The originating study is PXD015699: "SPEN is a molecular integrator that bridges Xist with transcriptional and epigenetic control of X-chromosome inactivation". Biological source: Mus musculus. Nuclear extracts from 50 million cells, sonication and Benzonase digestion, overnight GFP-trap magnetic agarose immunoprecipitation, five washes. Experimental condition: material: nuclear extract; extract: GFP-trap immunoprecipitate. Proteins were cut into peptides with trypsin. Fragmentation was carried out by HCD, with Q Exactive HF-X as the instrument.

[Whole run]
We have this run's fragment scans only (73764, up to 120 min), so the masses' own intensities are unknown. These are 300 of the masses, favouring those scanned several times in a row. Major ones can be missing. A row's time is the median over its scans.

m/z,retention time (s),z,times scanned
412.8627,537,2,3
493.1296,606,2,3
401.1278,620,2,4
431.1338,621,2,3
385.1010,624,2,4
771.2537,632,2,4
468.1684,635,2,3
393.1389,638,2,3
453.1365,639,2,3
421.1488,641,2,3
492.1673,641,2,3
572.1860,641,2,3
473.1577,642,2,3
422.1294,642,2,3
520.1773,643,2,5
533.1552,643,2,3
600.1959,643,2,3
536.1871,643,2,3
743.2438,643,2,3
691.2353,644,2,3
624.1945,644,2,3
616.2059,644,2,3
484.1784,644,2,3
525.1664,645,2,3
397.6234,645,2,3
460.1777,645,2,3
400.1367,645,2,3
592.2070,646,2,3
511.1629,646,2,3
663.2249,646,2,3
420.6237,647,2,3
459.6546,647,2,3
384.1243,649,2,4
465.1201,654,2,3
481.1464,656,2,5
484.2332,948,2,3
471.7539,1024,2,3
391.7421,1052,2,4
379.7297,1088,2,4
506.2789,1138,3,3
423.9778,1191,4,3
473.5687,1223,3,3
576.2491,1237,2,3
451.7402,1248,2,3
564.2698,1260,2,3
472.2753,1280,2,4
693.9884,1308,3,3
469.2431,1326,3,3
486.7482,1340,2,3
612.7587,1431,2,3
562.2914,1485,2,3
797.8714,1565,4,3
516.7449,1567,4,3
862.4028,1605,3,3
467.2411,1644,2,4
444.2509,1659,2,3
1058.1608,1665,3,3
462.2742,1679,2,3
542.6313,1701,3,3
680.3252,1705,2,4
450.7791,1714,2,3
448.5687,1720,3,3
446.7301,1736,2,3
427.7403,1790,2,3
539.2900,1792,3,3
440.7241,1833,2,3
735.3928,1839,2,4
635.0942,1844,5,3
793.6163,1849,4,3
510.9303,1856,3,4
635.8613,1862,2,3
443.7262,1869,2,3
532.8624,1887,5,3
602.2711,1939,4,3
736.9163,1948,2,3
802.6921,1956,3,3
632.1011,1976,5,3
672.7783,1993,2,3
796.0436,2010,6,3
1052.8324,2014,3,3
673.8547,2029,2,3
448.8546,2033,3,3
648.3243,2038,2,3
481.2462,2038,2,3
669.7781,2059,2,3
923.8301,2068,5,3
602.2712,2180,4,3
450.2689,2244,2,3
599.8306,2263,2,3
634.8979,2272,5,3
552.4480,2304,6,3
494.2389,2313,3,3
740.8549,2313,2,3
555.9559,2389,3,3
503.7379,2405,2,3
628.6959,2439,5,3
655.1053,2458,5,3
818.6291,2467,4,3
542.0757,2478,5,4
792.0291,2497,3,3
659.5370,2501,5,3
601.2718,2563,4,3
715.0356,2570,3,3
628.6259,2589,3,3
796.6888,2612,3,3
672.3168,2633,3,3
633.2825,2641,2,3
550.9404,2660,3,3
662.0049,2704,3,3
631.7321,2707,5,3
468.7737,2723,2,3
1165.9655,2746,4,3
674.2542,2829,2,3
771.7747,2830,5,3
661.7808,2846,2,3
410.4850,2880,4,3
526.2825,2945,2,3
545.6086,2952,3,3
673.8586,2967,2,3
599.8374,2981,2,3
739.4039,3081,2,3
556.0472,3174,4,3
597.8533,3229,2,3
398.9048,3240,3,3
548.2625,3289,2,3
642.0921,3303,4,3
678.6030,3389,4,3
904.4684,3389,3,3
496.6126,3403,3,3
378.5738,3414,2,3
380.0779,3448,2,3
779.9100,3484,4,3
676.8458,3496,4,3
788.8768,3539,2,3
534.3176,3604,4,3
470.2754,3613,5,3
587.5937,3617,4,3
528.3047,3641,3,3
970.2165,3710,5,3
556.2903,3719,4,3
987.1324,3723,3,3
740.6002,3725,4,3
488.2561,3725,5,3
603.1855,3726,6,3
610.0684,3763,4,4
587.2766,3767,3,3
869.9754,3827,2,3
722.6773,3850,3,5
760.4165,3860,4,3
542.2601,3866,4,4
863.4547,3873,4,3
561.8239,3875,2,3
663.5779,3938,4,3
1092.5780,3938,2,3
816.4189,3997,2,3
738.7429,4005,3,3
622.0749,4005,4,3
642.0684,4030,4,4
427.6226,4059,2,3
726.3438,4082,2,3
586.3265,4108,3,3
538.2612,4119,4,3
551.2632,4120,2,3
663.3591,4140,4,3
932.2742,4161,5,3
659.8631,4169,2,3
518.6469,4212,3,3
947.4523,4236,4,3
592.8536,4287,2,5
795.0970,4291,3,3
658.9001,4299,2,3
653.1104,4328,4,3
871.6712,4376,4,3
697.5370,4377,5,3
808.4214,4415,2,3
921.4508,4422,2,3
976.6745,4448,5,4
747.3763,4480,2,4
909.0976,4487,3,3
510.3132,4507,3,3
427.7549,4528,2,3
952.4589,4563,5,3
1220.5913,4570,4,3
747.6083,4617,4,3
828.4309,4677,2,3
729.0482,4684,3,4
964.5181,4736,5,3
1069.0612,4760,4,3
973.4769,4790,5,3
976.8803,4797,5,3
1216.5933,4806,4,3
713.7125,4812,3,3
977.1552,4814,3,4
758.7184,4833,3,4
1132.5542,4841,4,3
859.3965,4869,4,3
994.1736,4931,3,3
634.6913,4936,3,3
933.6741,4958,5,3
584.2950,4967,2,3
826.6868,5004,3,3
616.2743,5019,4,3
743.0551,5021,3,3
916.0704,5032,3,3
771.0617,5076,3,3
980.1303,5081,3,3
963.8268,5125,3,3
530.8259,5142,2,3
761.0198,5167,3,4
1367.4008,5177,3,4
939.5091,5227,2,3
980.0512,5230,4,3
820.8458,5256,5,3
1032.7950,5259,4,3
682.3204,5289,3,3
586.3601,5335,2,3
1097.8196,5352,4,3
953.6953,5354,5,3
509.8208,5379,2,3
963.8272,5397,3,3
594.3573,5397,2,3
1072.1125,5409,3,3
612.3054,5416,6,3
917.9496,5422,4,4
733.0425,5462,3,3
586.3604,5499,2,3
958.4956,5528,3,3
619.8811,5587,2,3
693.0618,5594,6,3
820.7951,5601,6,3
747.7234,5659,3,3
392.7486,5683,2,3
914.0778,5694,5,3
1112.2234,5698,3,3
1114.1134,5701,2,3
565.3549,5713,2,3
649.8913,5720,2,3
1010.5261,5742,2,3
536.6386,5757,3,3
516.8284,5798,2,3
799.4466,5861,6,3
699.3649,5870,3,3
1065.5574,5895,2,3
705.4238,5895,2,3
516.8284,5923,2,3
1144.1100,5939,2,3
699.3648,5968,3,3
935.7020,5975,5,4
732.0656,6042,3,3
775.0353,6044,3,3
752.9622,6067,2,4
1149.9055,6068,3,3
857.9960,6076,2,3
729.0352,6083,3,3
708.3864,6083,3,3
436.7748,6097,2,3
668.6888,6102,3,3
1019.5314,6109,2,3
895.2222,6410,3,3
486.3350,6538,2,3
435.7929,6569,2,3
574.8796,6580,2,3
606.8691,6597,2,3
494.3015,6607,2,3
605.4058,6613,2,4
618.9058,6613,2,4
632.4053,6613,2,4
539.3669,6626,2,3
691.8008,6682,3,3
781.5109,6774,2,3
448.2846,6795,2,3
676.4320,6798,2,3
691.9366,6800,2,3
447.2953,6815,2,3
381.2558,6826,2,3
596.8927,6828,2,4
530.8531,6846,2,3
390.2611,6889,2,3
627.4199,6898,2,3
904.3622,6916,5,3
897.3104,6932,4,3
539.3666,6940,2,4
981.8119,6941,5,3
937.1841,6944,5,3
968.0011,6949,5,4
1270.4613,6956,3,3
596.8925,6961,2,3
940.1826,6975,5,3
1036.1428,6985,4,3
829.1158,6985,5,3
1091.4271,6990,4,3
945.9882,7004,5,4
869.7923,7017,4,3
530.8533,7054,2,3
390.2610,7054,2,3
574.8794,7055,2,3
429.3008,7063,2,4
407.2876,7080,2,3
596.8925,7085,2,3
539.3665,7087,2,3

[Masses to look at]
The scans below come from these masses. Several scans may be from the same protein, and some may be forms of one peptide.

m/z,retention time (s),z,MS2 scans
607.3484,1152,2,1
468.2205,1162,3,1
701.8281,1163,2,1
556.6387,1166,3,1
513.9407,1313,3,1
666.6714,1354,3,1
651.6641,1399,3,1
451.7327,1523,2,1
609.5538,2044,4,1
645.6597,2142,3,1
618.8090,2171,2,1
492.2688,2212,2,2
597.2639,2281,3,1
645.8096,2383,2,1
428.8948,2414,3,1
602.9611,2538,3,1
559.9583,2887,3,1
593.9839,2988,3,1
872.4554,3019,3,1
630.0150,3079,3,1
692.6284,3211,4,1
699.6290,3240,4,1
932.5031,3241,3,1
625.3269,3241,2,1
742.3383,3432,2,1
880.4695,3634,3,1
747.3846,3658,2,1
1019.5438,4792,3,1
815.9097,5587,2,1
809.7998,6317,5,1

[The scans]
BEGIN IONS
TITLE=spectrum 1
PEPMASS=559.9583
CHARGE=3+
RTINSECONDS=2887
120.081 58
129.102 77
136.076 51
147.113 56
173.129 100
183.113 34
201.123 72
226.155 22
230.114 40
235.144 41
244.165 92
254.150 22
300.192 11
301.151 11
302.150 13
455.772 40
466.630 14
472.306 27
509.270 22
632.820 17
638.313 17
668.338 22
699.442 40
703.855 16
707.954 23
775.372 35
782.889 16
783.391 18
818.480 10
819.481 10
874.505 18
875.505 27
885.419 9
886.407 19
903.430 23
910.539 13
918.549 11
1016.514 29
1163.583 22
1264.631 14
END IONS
ID: ISAAATFIQHESFQK
P(correct): 0.99
Marked peaks:
  173.129 a2
  244.165 a3
  129.102 y1-H2O
  201.123 b2
  120.081 immonium F
  147.113 y1
  230.114 internal SAA
  775.372 y6
  183.113 b2-H2O
  1016.514 y8
  903.430 y7
  668.338 y11²⁺
  509.270 y4
  254.150 b3-H2O
  1163.583 y9
  886.407 y7-NH3
  783.391 y14²⁺+i
  632.820 y10²⁺
  638.313 y5
  782.889 y14²⁺
  703.855 y12²⁺
  1264.631 y10
  301.151 internal SAAA
  885.419 y7-H2O

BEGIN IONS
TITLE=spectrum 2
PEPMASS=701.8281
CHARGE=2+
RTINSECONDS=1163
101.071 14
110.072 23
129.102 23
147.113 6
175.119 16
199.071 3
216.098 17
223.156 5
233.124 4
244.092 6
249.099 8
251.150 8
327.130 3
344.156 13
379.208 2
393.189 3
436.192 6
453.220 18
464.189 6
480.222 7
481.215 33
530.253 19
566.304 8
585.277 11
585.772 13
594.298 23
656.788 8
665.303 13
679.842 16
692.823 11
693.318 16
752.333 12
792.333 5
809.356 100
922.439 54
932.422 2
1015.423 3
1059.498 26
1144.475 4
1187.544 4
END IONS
ID: TNQHLGSGQSSMR
P(correct): 0.99
Marked peaks:
  809.356 y8
  922.439 y9
  481.215 b4
  1059.498 y10
  594.298 b5
  110.072 immonium H
  530.253 y10²⁺
  453.220 a4
  216.098 b2
  175.119 y1
  693.318 prec-NH3²⁺
  101.071 immonium Q
  665.303 y6
  344.156 b3
  585.772 y11-NH3²⁺
  752.333 y7
  585.277 y11-H2O²⁺
  692.823 prec-H2O²⁺
  566.304 a5
  251.150 internal HL
  480.222 y4
  464.189 b4-NH3
  223.156 internal HL-CO
  792.333 y8-NH3
  199.071 b2-NH3
  327.130 b3-NH3
  393.189 y3
  379.208 internal QHL

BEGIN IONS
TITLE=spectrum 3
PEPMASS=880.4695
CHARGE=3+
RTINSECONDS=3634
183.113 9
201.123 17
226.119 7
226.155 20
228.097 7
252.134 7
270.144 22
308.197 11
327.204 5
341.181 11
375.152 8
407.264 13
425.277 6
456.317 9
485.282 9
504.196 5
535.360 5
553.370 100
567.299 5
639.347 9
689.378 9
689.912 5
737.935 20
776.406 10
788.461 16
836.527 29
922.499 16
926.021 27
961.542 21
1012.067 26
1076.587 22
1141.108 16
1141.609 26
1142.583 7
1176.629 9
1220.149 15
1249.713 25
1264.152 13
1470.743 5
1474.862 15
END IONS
ID: LSSAEETAFQTPKPSQTPSVPPLVK
P(correct): 0.99
Marked peaks:
  553.370 y5
  836.527 y8
  926.021 y17²⁺
  1012.067 y19²⁺
  1141.609 y21²⁺+i
  1249.713 y12
  270.144 b3-H2O
  1076.587 y20²⁺
  961.542 y18²⁺
  737.935 y14²⁺
  226.155 internal PK
  201.123 b2
  1141.108 y21²⁺
  788.461 y15²⁺
  1220.149 y23²⁺
  1474.862 y14
  407.264 internal VPPL
  308.197 internal PPL
  341.181 b4-H2O
  1176.629 y22²⁺
  183.113 b2-H2O
  639.347 internal PKPSQT
  456.317 y4
  375.152 internal SSAE
  327.204 internal TPK

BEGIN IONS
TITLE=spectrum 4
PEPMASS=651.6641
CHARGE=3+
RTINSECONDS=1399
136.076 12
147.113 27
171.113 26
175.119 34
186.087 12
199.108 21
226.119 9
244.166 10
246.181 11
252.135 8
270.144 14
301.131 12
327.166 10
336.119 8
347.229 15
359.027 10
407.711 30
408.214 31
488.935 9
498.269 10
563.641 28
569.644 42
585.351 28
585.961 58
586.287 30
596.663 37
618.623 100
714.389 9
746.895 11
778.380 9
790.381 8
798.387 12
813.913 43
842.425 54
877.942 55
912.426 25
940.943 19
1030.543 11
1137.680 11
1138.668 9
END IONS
ID: TPAGPGTADSQRPREDAVK
P(correct): 0.90
Marked peaks:
  877.942 y17²⁺
  842.425 y16²⁺
  813.913 y15²⁺
  147.113 y1
  171.113 a2
  199.108 b2
  270.144 b3
  246.181 y2
  327.166 b4
  226.119 internal PAG
  252.135 b3-H2O

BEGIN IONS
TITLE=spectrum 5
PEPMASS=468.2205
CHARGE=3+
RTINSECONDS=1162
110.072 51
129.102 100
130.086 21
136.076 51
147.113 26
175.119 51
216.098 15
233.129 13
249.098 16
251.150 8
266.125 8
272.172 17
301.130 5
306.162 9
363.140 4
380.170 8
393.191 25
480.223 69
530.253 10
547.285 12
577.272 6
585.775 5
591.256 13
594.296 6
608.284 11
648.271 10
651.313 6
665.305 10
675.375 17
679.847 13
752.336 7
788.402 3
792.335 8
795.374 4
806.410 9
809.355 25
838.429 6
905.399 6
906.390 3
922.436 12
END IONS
The same neutral mass as scan 2, at another charge and at about the same time. Recurring here: scan 2's y1, y3, y4, y6, y7, y8, y9 and y10²⁺.
ID: TNQHLGSGQSSMR
P(correct): 0.99
Marked peaks:
  480.223 y4
  175.119 y1
  110.072 immonium H
  809.355 y8
  393.191 y3
  216.098 b2
  591.256 y5-NH3
  922.436 y9
  608.284 y5
  648.271 y6-NH3
  665.305 y6
  530.253 y10²⁺
  306.162 y2
  266.125 internal QH
  251.150 internal HL
  792.335 y8-NH3
  380.170 internal NQH
  752.336 y7
  651.313 b6
  594.296 b5
  577.272 b5-NH3
  585.775 y11-NH3²⁺
  795.374 b8

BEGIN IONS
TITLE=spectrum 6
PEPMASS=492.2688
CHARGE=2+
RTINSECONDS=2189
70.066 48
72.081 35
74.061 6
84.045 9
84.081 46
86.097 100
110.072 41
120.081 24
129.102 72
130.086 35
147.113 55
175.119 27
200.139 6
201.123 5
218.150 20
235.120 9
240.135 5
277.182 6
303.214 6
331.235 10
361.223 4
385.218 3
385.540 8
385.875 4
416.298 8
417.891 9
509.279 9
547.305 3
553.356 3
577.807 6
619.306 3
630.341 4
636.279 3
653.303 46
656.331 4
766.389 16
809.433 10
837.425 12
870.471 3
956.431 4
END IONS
ID: RFFSDLAK
P(correct): 0.65
Marked peaks:
  86.097 immonium L/I
  129.102 y1-H2O
  147.113 y1
  653.303 b5
  84.081 immonium K-NH3
  130.086 y1-NH3
  120.081 immonium F
  218.150 y2
  766.389 b6
  837.425 b7
  331.235 y3
  809.433 a7
  200.139 y2-H2O
  201.123 y2-NH3
  636.279 b5-NH3

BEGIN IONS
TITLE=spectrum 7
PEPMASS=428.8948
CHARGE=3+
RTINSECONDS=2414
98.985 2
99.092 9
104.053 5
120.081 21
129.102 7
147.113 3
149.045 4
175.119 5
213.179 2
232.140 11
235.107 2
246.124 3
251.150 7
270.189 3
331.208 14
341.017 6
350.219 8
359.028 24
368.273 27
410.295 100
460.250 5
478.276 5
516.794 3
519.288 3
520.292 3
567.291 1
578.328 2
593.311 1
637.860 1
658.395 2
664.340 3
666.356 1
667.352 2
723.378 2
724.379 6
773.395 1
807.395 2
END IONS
ID: LHVVENDFVGR
P(correct): 0.99
Marked peaks:
  120.081 immonium F
  331.208 y3
  232.140 y2
  350.219 b3
  251.150 b2
  175.119 y1
  478.276 y4
  578.328 b5
  807.395 b7

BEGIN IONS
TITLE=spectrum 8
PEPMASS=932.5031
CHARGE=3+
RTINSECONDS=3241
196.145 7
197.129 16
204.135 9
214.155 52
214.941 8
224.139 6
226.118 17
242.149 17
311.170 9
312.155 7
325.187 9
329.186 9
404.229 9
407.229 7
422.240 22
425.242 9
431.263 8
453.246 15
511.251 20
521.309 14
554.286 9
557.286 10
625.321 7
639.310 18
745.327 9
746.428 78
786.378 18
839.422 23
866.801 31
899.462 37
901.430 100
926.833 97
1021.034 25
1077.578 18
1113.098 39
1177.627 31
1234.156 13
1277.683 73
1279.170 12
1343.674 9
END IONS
ID: QISLEALTQSRPKPISQEQTENLGK
P(correct): 0.90
Marked peaks:
  901.430 y8-NH3
  926.833 prec-NH3³⁺
  1277.683 y23²⁺
  214.155 a2
  1113.098 y20²⁺
  1177.627 y21²⁺
  1021.034 y18²⁺
  1077.578 y19²⁺
  242.149 b2
  1234.156 y22²⁺
  1343.674 y12
  311.170 b3-H2O
  204.135 y2
  554.286 b5-NH3
  425.242 b4-NH3
  329.186 b3
  431.263 y4
  312.155 b3-NH3
  625.321 b6-NH3
  224.139 b2-H2O

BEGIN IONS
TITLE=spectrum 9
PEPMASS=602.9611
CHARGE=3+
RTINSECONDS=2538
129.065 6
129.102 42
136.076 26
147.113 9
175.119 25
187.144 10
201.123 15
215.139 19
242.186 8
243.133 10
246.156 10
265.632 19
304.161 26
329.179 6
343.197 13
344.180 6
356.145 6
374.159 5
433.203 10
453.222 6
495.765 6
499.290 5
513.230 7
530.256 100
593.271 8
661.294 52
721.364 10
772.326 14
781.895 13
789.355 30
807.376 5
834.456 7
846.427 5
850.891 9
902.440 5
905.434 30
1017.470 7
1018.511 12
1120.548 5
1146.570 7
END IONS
ID: LKEQYQDLQMPEER
P(correct): 0.98
Marked peaks:
  530.256 y4
  661.294 y5
  789.355 y6
  905.434 b7
  136.076 immonium Y
  304.161 y2
  175.119 y1
  265.632 y4²⁺
  772.326 y6-NH3
  1018.511 b8
  433.203 y3
  242.186 b2
  1146.570 b9
  1017.470 y8
  513.230 y4-NH3
  453.222 b7²⁺
  356.145 internal PEE
  499.290 b4
  902.440 y7

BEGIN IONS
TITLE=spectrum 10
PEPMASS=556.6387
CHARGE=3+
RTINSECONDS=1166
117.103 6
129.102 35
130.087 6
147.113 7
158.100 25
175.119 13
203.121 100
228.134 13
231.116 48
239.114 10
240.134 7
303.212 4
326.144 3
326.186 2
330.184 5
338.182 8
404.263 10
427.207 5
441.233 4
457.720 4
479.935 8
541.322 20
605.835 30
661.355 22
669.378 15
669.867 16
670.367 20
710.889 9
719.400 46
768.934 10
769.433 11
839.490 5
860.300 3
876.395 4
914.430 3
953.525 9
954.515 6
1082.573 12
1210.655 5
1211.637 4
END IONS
ID: MVVQKENGLQHTRK
P(correct): 0.99
Marked peaks:
  203.121 a2
  231.116 b2
  719.400 y12²⁺
  129.102 y1-H2O
  605.835 y10²⁺
  661.355 y11-NH3²⁺
  670.367 y11²⁺+i
  541.322 y4
  669.867 y11²⁺
  669.378 y5
  228.134 internal VQ
  1082.573 y9
  769.433 y13²⁺+i
  768.934 y13²⁺
  404.263 y3
  239.114 internal HT
  710.889 y12-NH3²⁺
  953.525 y8
  479.935 y12³⁺
  147.113 y1
  130.087 y1-NH3
  839.490 y7
  1210.655 y10
  330.184 b3
  303.212 y2
  326.186 y5-H2O²⁺

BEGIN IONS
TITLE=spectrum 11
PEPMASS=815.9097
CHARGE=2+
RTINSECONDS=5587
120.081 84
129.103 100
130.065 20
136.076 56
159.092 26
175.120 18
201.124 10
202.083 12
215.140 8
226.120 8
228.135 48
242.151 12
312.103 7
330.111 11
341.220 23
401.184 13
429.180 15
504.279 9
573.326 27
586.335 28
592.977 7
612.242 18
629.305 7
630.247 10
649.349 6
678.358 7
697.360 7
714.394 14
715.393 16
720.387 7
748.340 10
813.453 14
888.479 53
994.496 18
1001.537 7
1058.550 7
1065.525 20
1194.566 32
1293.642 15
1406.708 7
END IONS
ID: [Gln->pyro-Glu]-QSMVNSLPAFPTDIK
P(correct): 0.90
Marked peaks:
  129.103 y1-H2O
  120.081 immonium F
  888.479 y8
  573.326 y5
  612.242 b6-H2O
  429.180 b4
  401.184 a4
  330.111 b3
  630.247 b6
  720.387 y6
  312.103 b3-H2O

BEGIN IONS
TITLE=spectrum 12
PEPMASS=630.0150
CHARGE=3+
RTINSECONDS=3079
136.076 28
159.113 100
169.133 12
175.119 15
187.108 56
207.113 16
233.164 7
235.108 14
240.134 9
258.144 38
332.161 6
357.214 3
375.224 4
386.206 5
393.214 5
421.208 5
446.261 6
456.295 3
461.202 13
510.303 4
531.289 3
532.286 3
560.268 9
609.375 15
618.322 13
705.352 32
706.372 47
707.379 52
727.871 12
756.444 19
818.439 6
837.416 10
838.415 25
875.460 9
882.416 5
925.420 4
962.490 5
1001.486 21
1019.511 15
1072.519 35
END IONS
ID: KNGPLVFIGSGLSSQQQK
P(correct): 0.99
Marked peaks:
  258.144 y2-NH3
  705.352 y6
  756.444 b7
  609.375 b6
  1019.511 y10
  618.322 y5
  875.460 y8
  818.439 y7
  962.490 y9
  386.206 y3-NH3
  510.303 b5
  531.289 y4

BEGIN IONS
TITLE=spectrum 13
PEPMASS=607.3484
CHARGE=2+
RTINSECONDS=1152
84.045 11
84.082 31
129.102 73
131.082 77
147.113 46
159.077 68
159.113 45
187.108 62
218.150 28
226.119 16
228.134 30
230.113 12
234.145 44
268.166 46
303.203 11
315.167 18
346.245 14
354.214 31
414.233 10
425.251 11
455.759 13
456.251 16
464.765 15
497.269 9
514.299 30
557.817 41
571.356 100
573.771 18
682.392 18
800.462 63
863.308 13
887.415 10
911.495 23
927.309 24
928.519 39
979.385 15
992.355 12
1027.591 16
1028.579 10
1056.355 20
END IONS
ID: VSVQTQPQKAK
P(correct): 0.99
Marked peaks:
  571.356 y5
  129.102 y1-H2O
  800.462 y7
  187.108 b2
  268.166 b3-H2O
  147.113 y1
  159.113 a2
  557.817 y10²⁺
  928.519 y8
  84.082 immonium K-NH3
  354.214 internal PQK
  228.134 internal VQ
  514.299 y9²⁺
  218.150 y2
  911.495 y8-NH3
  682.392 y6-NH3
  315.167 internal SVQ
  1027.591 y9
  226.119 internal QP
  456.251 y8-NH3²⁺
  464.765 y8²⁺
  346.245 y3
  455.759 y8-H2O²⁺
  230.113 internal QT
  84.045 immonium Q-NH3
  425.251 internal PQKA
  414.233 b4
  497.269 b5-H2O

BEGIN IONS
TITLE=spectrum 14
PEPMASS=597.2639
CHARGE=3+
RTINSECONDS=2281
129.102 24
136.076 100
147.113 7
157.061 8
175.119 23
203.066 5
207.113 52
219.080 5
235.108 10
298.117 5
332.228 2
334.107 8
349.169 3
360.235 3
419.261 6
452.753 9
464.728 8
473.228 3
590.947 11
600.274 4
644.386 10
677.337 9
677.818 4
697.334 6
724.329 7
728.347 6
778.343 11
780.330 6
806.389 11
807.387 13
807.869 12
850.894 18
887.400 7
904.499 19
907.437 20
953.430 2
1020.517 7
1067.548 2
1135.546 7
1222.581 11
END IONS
ID: AYSDMSDLTEEESGKK
P(correct): 0.99
Marked peaks:
  136.076 immonium Y
  207.113 a2
  129.102 y1-H2O
  907.437 y8
  806.389 y7
  1222.581 y11
  778.343 y14²⁺
  235.108 b2
  334.107 internal SDM
  1135.546 y10
  1020.517 y9
  147.113 y1
  419.261 y4
  203.066 internal SD
  219.080 internal MS
  332.228 y3
Likely co-fragmented peptide: KMTFSEYPYNNLRK, charge 3, m/z 597.63; its peaks: y5 644.386, b6 724.329, b7 887.400, y7 904.499

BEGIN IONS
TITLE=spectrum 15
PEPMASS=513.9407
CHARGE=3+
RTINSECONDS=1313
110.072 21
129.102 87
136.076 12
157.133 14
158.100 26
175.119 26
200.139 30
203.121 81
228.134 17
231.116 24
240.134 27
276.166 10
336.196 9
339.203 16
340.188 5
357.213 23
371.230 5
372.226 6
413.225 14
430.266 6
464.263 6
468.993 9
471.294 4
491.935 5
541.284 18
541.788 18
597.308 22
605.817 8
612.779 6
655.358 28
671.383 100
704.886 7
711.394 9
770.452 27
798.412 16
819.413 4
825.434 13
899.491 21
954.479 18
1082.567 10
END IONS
Against scan 10, this peptide measures about 128.09 Da lighter. The peaks in common include that scan's b2. Moved by the same mass: scan 10's y2 to 175.119 (y1 here), y3 to 276.166 (y2 here), y4 to 413.225 (y3 here), y5 to 541.284 (y4 here), y7 to 711.394 (y6 here).
ID: MVVQKENGLQHTR
P(correct): 0.99
Marked peaks:
  203.121 a2
  200.139 internal VQ-CO
  655.358 y11²⁺
  175.119 y1
  231.116 b2
  597.308 y10-NH3²⁺
  110.072 immonium H
  541.788 y9²⁺
  541.284 y4
  954.479 y8
  228.134 internal VQ
  413.225 y3
  825.434 y7
  1082.567 y9
  276.166 y2
  711.394 y6
  605.817 y10²⁺
  704.886 y12²⁺

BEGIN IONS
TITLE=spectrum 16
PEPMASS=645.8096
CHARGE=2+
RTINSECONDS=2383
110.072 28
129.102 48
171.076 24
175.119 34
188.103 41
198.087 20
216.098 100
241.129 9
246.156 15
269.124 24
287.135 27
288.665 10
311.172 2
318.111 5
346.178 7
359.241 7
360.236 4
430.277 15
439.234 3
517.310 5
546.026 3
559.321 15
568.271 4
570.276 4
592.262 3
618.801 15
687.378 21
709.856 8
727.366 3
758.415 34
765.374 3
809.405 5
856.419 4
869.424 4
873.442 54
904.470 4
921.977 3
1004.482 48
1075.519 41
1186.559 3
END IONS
ID: NTAMDAQEALAR
P(correct): 0.99
Marked peaks:
  216.098 b2
  873.442 y8
  1004.482 y9
  1075.519 y10
  188.103 a2
  758.415 y7
  175.119 y1
  287.135 b3
  269.124 b3-H2O
  687.378 y6
  198.087 b2-H2O
  559.321 y5
  430.277 y4
  246.156 y2
  359.241 y3
  318.111 internal AMD
  856.419 y8-NH3

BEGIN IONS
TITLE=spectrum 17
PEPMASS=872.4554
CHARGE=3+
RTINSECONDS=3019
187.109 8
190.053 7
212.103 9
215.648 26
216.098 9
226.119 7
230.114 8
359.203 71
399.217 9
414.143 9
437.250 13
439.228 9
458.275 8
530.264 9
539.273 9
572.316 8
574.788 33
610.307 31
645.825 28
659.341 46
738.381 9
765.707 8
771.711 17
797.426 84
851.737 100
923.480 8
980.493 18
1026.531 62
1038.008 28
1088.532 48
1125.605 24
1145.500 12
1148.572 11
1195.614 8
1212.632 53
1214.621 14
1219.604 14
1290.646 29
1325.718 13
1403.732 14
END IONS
ID: SVLHPPGSSSQAAAISVQTPQNVPSR
P(correct): 0.99
Marked peaks:
  797.426 y7
  359.203 y3
  1026.531 y9
  1212.632 y11
  574.788 b12²⁺
  610.307 b13²⁺
  1290.646 b14
  645.825 b14²⁺
  1125.605 y10
  1403.732 b15
  1219.604 b13
  1325.718 y12
  437.250 b4
  1148.572 b12
  216.098 internal SQ
  439.228 internal PQNV
  539.273 b11²⁺
  530.264 b11-H2O²⁺
  399.217 y7²⁺
  212.103 internal QT-H2O
  1195.614 y11-NH3
  572.316 y5
  230.114 internal QT
  187.109 b2
  458.275 y4
  226.119 internal PQ

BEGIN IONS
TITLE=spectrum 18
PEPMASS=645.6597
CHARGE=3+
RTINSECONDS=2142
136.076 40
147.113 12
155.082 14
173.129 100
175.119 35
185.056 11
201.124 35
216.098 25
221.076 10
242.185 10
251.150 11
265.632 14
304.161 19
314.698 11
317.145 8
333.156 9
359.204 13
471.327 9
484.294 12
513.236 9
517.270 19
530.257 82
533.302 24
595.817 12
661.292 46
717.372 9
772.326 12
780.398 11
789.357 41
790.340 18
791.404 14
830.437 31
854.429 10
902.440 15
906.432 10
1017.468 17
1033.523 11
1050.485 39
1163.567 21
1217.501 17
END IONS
Compared with scan 9, the neutral mass is about 128.10 Da heavier. The peaks in common include scan 9's y1, y2, y4, y4²⁺, y5, y6, y7 and y8. Shifted by that mass, divided by the ion's charge: that scan's b7 to 1033.523 (b8 here), b7²⁺ to 517.270 (b8²⁺ here).
ID: KLKEQYQDLQMPEER
P(correct): 0.99
Marked peaks:
  530.257 y4
  661.292 y5
  789.357 y6
  136.076 immonium Y
  175.119 y1
  517.270 b8²⁺
  304.161 y2
  1017.468 y8
  902.440 y7
  265.632 y4²⁺
  772.326 y6-NH3
  1033.523 b8
  242.185 b2
  513.236 y4-NH3

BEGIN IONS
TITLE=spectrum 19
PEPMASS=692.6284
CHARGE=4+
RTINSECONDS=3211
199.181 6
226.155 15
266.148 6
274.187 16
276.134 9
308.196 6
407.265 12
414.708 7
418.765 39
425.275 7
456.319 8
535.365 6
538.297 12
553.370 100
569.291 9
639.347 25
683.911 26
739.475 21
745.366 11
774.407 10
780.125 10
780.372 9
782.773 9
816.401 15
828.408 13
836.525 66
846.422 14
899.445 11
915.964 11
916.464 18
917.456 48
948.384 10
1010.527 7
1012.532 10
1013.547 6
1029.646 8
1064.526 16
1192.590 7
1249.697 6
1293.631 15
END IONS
Relative to scan 3, the neutral mass is about 128.10 Da heavier. Recurring here: scan 3's y4, y5 and y8.
ID: KLSSAEETAFQTPKPSQTPSVPPLVK
P(correct): 0.90
Marked peaks:
  553.370 y5
  836.525 y8
  917.456 b9
  418.765 y8²⁺
  639.347 internal PKPSQT
  739.475 y7
  916.464 b17²⁺+i
  1064.526 b10
  226.155 internal PK
  1293.631 b12
  846.422 b8
  828.408 b8-H2O
  538.297 internal PKPSQ
  407.265 internal VPPL
  745.366 b7
  899.445 b9-H2O
  915.964 b17²⁺
  276.134 internal FQ
  456.319 y4
  1192.590 b11
  414.708 b8-H2O²⁺
  308.196 internal PPL

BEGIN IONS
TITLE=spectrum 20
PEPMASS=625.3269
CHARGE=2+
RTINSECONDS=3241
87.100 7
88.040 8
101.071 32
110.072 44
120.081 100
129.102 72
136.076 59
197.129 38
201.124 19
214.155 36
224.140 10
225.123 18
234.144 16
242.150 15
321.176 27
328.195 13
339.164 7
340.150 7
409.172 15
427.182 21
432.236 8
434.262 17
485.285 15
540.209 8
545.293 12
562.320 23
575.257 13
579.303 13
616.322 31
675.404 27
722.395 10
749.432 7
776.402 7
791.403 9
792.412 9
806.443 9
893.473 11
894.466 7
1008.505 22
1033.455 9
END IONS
ID: QLDSMIQLSSK
P(correct): 0.99
Marked peaks:
  129.102 y1-H2O
  214.155 a2
  101.071 a1
  616.322 prec-H2O²⁺
  675.404 y6
  321.176 y3
  562.320 y5
  1008.505 y9
  427.182 b4-NH3
  201.124 internal LS
  225.123 b2-NH3
  434.262 y4
  234.144 y2
  242.150 b2
  575.257 b5
  545.293 y5-NH3
  893.473 y8
  224.140 b2-H2O
  806.443 y7
  88.040 immonium D
  340.150 b3-NH3
  339.164 b3-H2O

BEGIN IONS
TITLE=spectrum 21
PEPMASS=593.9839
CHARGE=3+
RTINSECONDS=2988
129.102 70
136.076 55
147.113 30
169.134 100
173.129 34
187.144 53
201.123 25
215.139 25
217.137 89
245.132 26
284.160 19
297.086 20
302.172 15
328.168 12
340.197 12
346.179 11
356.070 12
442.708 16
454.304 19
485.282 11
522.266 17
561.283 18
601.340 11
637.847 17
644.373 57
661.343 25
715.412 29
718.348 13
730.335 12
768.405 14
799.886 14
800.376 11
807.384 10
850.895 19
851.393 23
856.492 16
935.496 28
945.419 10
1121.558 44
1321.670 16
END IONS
ID: IMTISIGEGYAPNKASK
P(correct): 0.99
Marked peaks:
  217.137 a2
  129.102 y1-H2O
  644.373 y6
  136.076 immonium Y
  187.144 internal TI-CO
  1121.558 y11
  173.129 internal IS-CO
  147.113 y1
  715.412 y7
  935.496 y9
  245.132 b2
  661.343 y13²⁺
  201.123 internal IS
  215.139 internal TI
  284.160 internal TIS-H2O
  561.283 y11²⁺
  1321.670 y13
  302.172 internal TIS
  768.405 y15²⁺
  328.168 b3-H2O
  340.197 internal PNK
  346.179 b3

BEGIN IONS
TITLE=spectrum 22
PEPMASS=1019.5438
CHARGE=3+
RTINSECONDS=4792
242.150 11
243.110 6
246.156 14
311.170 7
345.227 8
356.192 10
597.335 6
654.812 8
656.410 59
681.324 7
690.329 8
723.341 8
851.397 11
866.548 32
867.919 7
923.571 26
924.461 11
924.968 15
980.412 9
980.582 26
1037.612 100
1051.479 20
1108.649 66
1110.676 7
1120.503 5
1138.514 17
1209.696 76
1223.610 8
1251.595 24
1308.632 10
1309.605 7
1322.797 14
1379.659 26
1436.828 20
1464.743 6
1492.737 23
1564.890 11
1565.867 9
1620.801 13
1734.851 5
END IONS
ID: STRNYTQEASLGALQNLTAGGGPIPTLVAR
P(correct): 0.99
Marked peaks:
  1037.612 y11
  1209.696 y13
  1108.649 y12
  656.410 y6
  866.548 y8
  923.571 y9
  980.582 y10
  1379.659 b13
  1251.595 b11
  1492.737 b14
  1051.479 b9
  1436.828 y15
  1138.514 b10
  924.968 b17²⁺+i
  246.156 y2
  1322.797 y14
  1620.801 b15
  851.397 b7
  242.150 internal LQ
  924.461 b17²⁺
  1564.890 y16
  1308.632 b12
  356.192 internal LQN
  690.329 b13²⁺
  654.812 b12²⁺
  1223.610 a11
  345.227 y3
  723.341 b6
  681.324 b13-H2O²⁺
  867.919 b16²⁺
  1464.743 a14
  243.110 internal QN
  1120.503 b10-H2O
  1734.851 b16

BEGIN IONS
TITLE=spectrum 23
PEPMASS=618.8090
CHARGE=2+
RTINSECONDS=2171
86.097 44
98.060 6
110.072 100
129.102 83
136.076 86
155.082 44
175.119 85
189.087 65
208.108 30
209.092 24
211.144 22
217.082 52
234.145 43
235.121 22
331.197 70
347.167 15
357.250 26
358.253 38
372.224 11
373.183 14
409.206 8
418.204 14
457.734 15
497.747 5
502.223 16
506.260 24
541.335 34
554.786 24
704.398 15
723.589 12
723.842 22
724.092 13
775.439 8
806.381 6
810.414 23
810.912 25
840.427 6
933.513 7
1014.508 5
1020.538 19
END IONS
ID: SESGTAYPLPSK
P(correct): 0.99
Marked peaks:
  136.076 immonium Y
  129.102 y1-H2O
  331.197 y3
  189.087 a2
  217.082 b2
  86.097 immonium L/I
  234.145 y2
  541.335 y5
  1020.538 y10
  704.398 y6
  775.439 y7
  933.513 y9

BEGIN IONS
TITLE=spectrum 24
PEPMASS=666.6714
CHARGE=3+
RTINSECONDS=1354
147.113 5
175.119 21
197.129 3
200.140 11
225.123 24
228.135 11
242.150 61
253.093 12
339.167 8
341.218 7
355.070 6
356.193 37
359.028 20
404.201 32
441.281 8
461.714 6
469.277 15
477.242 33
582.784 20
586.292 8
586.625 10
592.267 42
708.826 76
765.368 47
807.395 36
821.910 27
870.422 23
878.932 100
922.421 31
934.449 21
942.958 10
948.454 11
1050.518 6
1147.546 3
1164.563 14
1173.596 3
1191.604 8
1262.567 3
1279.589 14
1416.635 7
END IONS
ID: LQNLLHDNKDSKDNTSR
P(correct): 0.99
Marked peaks:
  878.932 y15²⁺
  708.826 y12²⁺
  242.150 b2
  765.368 y13²⁺
  592.267 y5
  356.193 b3
  807.395 y7
  477.242 y4
  404.201 y7²⁺
  922.421 y8
  821.910 y14²⁺
  225.123 b2-NH3
  870.422 y15-NH3²⁺
  175.119 y1
  934.449 y16-NH3²⁺
  582.784 y10²⁺
  469.277 b4
  1279.589 y11
  1164.563 y10
  253.093 internal HD
  200.140 internal NL-CO
  228.135 internal NL
  586.625 y15³⁺+i
  942.958 y16²⁺
  586.292 y15³⁺
  1191.604 b10
  339.167 b3-NH3
  441.281 a4
  341.218 internal NLL
  1416.635 y12
  461.714 y8²⁺
  1050.518 y9
  1262.567 y11-NH3
  1173.596 b10-H2O

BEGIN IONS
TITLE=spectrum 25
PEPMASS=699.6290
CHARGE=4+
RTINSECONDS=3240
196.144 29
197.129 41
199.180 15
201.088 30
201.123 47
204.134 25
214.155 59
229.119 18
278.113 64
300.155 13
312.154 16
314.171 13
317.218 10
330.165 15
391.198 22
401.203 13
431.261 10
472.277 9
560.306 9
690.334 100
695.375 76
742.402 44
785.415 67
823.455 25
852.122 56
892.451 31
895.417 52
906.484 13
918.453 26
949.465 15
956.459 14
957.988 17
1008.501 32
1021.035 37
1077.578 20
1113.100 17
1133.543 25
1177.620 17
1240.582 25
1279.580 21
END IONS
The same neutral mass as scan 8, at another charge and at about the same time. The peaks in common include that scan's y2, y4, y18²⁺, y19²⁺, y20²⁺ and y21²⁺.
ID: QISLEALTQSRPKPISQEQTENLGK
P(correct): 0.99
Marked peaks:
  695.375 prec-NH3⁴⁺
  785.415 y21³⁺
  214.155 a2
  852.122 y23³⁺
  201.123 internal IS
  742.402 y20³⁺
  1021.035 y18²⁺
  201.088 internal EA
  918.453 y8
  204.134 y2
  1133.543 y10
  1077.578 y19²⁺
  1177.620 y21²⁺
  1113.100 y20²⁺
  312.154 b3-NH3
  330.165 internal SLE
  401.203 internal SLEA
  314.171 internal LEA
  906.484 y16²⁺
  431.261 y4
  317.218 y3
  560.306 y5

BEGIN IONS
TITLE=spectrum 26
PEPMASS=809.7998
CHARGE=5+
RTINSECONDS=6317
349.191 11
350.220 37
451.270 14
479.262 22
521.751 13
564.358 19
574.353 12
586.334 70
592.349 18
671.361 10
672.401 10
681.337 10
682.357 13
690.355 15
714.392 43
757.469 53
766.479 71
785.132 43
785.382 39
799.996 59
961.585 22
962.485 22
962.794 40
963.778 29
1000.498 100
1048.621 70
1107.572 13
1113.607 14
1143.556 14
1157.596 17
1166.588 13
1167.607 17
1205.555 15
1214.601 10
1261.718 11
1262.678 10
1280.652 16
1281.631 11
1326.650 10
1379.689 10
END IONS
ID: no reliable match

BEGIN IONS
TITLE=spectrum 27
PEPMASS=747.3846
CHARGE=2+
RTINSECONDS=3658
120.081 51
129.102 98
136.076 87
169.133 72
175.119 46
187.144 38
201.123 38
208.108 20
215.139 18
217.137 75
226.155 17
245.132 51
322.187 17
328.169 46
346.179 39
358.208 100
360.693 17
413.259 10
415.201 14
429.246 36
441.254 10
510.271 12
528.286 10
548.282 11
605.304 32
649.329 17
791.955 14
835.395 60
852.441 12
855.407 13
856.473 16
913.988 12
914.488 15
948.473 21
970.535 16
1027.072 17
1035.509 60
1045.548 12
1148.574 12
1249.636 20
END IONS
Relative to scan 21, the neutral mass is about 286.18 Da lighter. The peaks in common include that scan's b2 and b3. Shifted by that mass: that scan's y7 to 429.246 (y4 here), y9 to 649.329 (y6 here), y11 to 835.395 (y8 here), y13 to 1035.509 (y10 here).
ID: IMTISIGEGYAPNK
P(correct): 0.99
Marked peaks:
  358.208 y3
  129.102 y1-H2O
  136.076 immonium Y
  217.137 a2
  1035.509 y10
  835.395 y8
  245.132 b2
  328.169 b3-H2O
  346.179 b3
  187.144 internal TI-CO
  201.123 internal IS
  429.246 y4
  948.473 y9
  1249.636 y12
  215.139 internal TI
  649.329 y6
  441.254 b4-H2O
  528.286 b5-H2O

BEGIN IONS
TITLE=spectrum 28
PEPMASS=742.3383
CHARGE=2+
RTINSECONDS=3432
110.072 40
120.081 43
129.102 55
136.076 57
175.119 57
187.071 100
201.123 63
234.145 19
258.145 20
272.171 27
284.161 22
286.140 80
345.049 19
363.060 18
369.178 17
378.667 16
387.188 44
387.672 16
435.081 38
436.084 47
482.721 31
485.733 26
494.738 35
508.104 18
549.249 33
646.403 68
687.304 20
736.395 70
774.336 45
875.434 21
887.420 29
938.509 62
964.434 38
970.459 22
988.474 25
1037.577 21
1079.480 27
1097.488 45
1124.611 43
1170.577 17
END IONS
ID: no confident match
Some peaks fit a peptide that may have been co-isolated: REAESNSITLSVYEPFKVR, charge 3, m/z 742.39; its peaks: y1 175.119, y5 646.403, b6 687.304, b7 774.336, b8 887.420, y7 938.509, b9 988.474, y8 1037.577, y9 1124.611

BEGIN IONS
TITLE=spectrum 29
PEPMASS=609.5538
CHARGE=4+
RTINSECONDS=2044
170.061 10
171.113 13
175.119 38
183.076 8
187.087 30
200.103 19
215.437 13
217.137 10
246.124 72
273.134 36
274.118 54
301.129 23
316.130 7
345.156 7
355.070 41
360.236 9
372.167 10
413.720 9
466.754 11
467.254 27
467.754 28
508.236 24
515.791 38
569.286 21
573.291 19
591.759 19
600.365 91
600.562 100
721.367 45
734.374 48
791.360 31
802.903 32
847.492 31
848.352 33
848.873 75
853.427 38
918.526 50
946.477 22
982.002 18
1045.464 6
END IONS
ID: SWAQASVTHGAHGDGGRASNLLSR
P(correct): 0.90
Marked peaks:
  246.124 a2
  274.118 b2
  734.374 y15²⁺
  721.367 y22³⁺
  175.119 y1
  515.791 y10²⁺
  853.427 y17²⁺
  802.903 y16²⁺
  946.477 y19²⁺
  569.286 y17³⁺
  982.002 y20²⁺
  345.156 b3

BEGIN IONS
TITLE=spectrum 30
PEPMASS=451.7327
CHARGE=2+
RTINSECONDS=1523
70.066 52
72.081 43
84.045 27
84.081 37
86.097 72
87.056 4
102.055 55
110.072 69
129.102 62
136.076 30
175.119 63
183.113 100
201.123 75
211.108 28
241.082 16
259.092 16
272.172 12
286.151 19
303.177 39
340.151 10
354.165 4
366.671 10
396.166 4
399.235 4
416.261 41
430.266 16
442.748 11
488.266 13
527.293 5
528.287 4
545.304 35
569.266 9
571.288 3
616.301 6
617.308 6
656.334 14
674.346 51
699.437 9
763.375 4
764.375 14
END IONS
ID: EVEELQR
P(correct): 0.99
Marked peaks:
  201.123 a2
  86.097 immonium L/I
  175.119 y1
  102.055 a1
  674.346 y5
  72.081 immonium V
  416.261 y3
  303.177 y2
  545.304 y4
  211.108 b2-H2O
  84.045 immonium E-H2O
  286.151 y2-NH3
  241.082 internal EE-H2O
  259.092 internal EE
  656.334 y5-H2O
  340.151 b3-H2O
  527.293 y4-H2O
  399.235 y3-NH3

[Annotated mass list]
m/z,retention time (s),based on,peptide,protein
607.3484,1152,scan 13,VSVQTQPQKAK,Bard1
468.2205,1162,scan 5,TNQHLGSGQSSMR,Tanc1
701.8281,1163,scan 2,TNQHLGSGQSSMR,Tanc1
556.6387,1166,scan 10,MVVQKENGLQHTRK,Pkp2
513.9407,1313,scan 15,MVVQKENGLQHTR,Pkp2
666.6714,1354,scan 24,LQNLLHDNKDSKDNTSR,Bard1
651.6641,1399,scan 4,TPAGPGTADSQRPREDAVK,Tanc1
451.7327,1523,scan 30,EVEELQR,Rmdn3
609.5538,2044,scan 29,SWAQASVTHGAHGDGGRASNLLSR,Prrc2a
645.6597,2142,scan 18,KLKEQYQDLQMPEER,Pkp2
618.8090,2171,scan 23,SESGTAYPLPSK,Tanc1
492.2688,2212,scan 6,RFFSDLAK (uncertain),"Usp26, if the peptide is right"
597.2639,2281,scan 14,AYSDMSDLTEEESGKK,Rmdn3
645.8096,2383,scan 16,NTAMDAQEALAR,Rsrc2
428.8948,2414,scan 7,LHVVENDFVGR,Pkp2
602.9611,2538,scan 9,LKEQYQDLQMPEER,Pkp2
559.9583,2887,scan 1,ISAAATFIQHESFQK,Pkp2
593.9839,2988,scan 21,IMTISIGEGYAPNKASK,Pkp2
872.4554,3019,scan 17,SVLHPPGSSSQAAAISVQTPQNVPSR,Eif4enif1
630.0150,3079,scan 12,KNGPLVFIGSGLSSQQQK,Bard1
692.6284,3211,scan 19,KLSSAEETAFQTPKPSQTPSVPPLVK,Ndc1
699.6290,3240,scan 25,QISLEALTQSRPKPISQEQTENLGK,Usp26
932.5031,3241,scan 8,QISLEALTQSRPKPISQEQTENLGK,Usp26
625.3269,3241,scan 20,QLDSMIQLSSK,Bard1
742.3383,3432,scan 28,unassigned,-
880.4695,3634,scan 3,LSSAEETAFQTPKPSQTPSVPPLVK,Ndc1
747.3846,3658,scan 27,IMTISIGEGYAPNK,Pkp2
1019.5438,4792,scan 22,STRNYTQEASLGALQNLTAGGGPIPTLVAR,Pkp2
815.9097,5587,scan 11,[Gln->pyro-Glu]-QSMVNSLPAFPTDIK,Crebbp
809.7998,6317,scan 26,unassigned,-

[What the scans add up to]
- Scans 1, 7, 9, 10, 15, 18, 21, 22 and 27: 9 peptides of Plakophilin-2 (Pkp2, Q9CQ73). These scans cover residues 90-100, 328-342, 568-582, 607-650 and 736-752 of its 795 residues.
- Scans 2, 4, 5 and 23: 3 peptides of Protein TANC1 (Tanc1, Q0VGY8). These scans cover residues 475-493, 1533-1545 and 1609-1620 of its 1856 residues.
- Scans 3 and 19: 2 peptides of Nucleoporin NDC1 (Ndc1, Q8VCB1). These scans cover residues 404-429 of its 673 residues.
- Scans 12, 13, 20 and 24: 4 peptides of BRCA1-associated RING domain protein 1 (Bard1, O70445). These scans cover residues 94-121, 153-163 and 554-571 of its 765 residues.
- Scans 14 and 30: 2 peptides of Regulator of microtubule dynamics protein 3 (Rmdn3, Q3UJU9). These scans cover residues 107-113 and 284-299 of its 470 residues.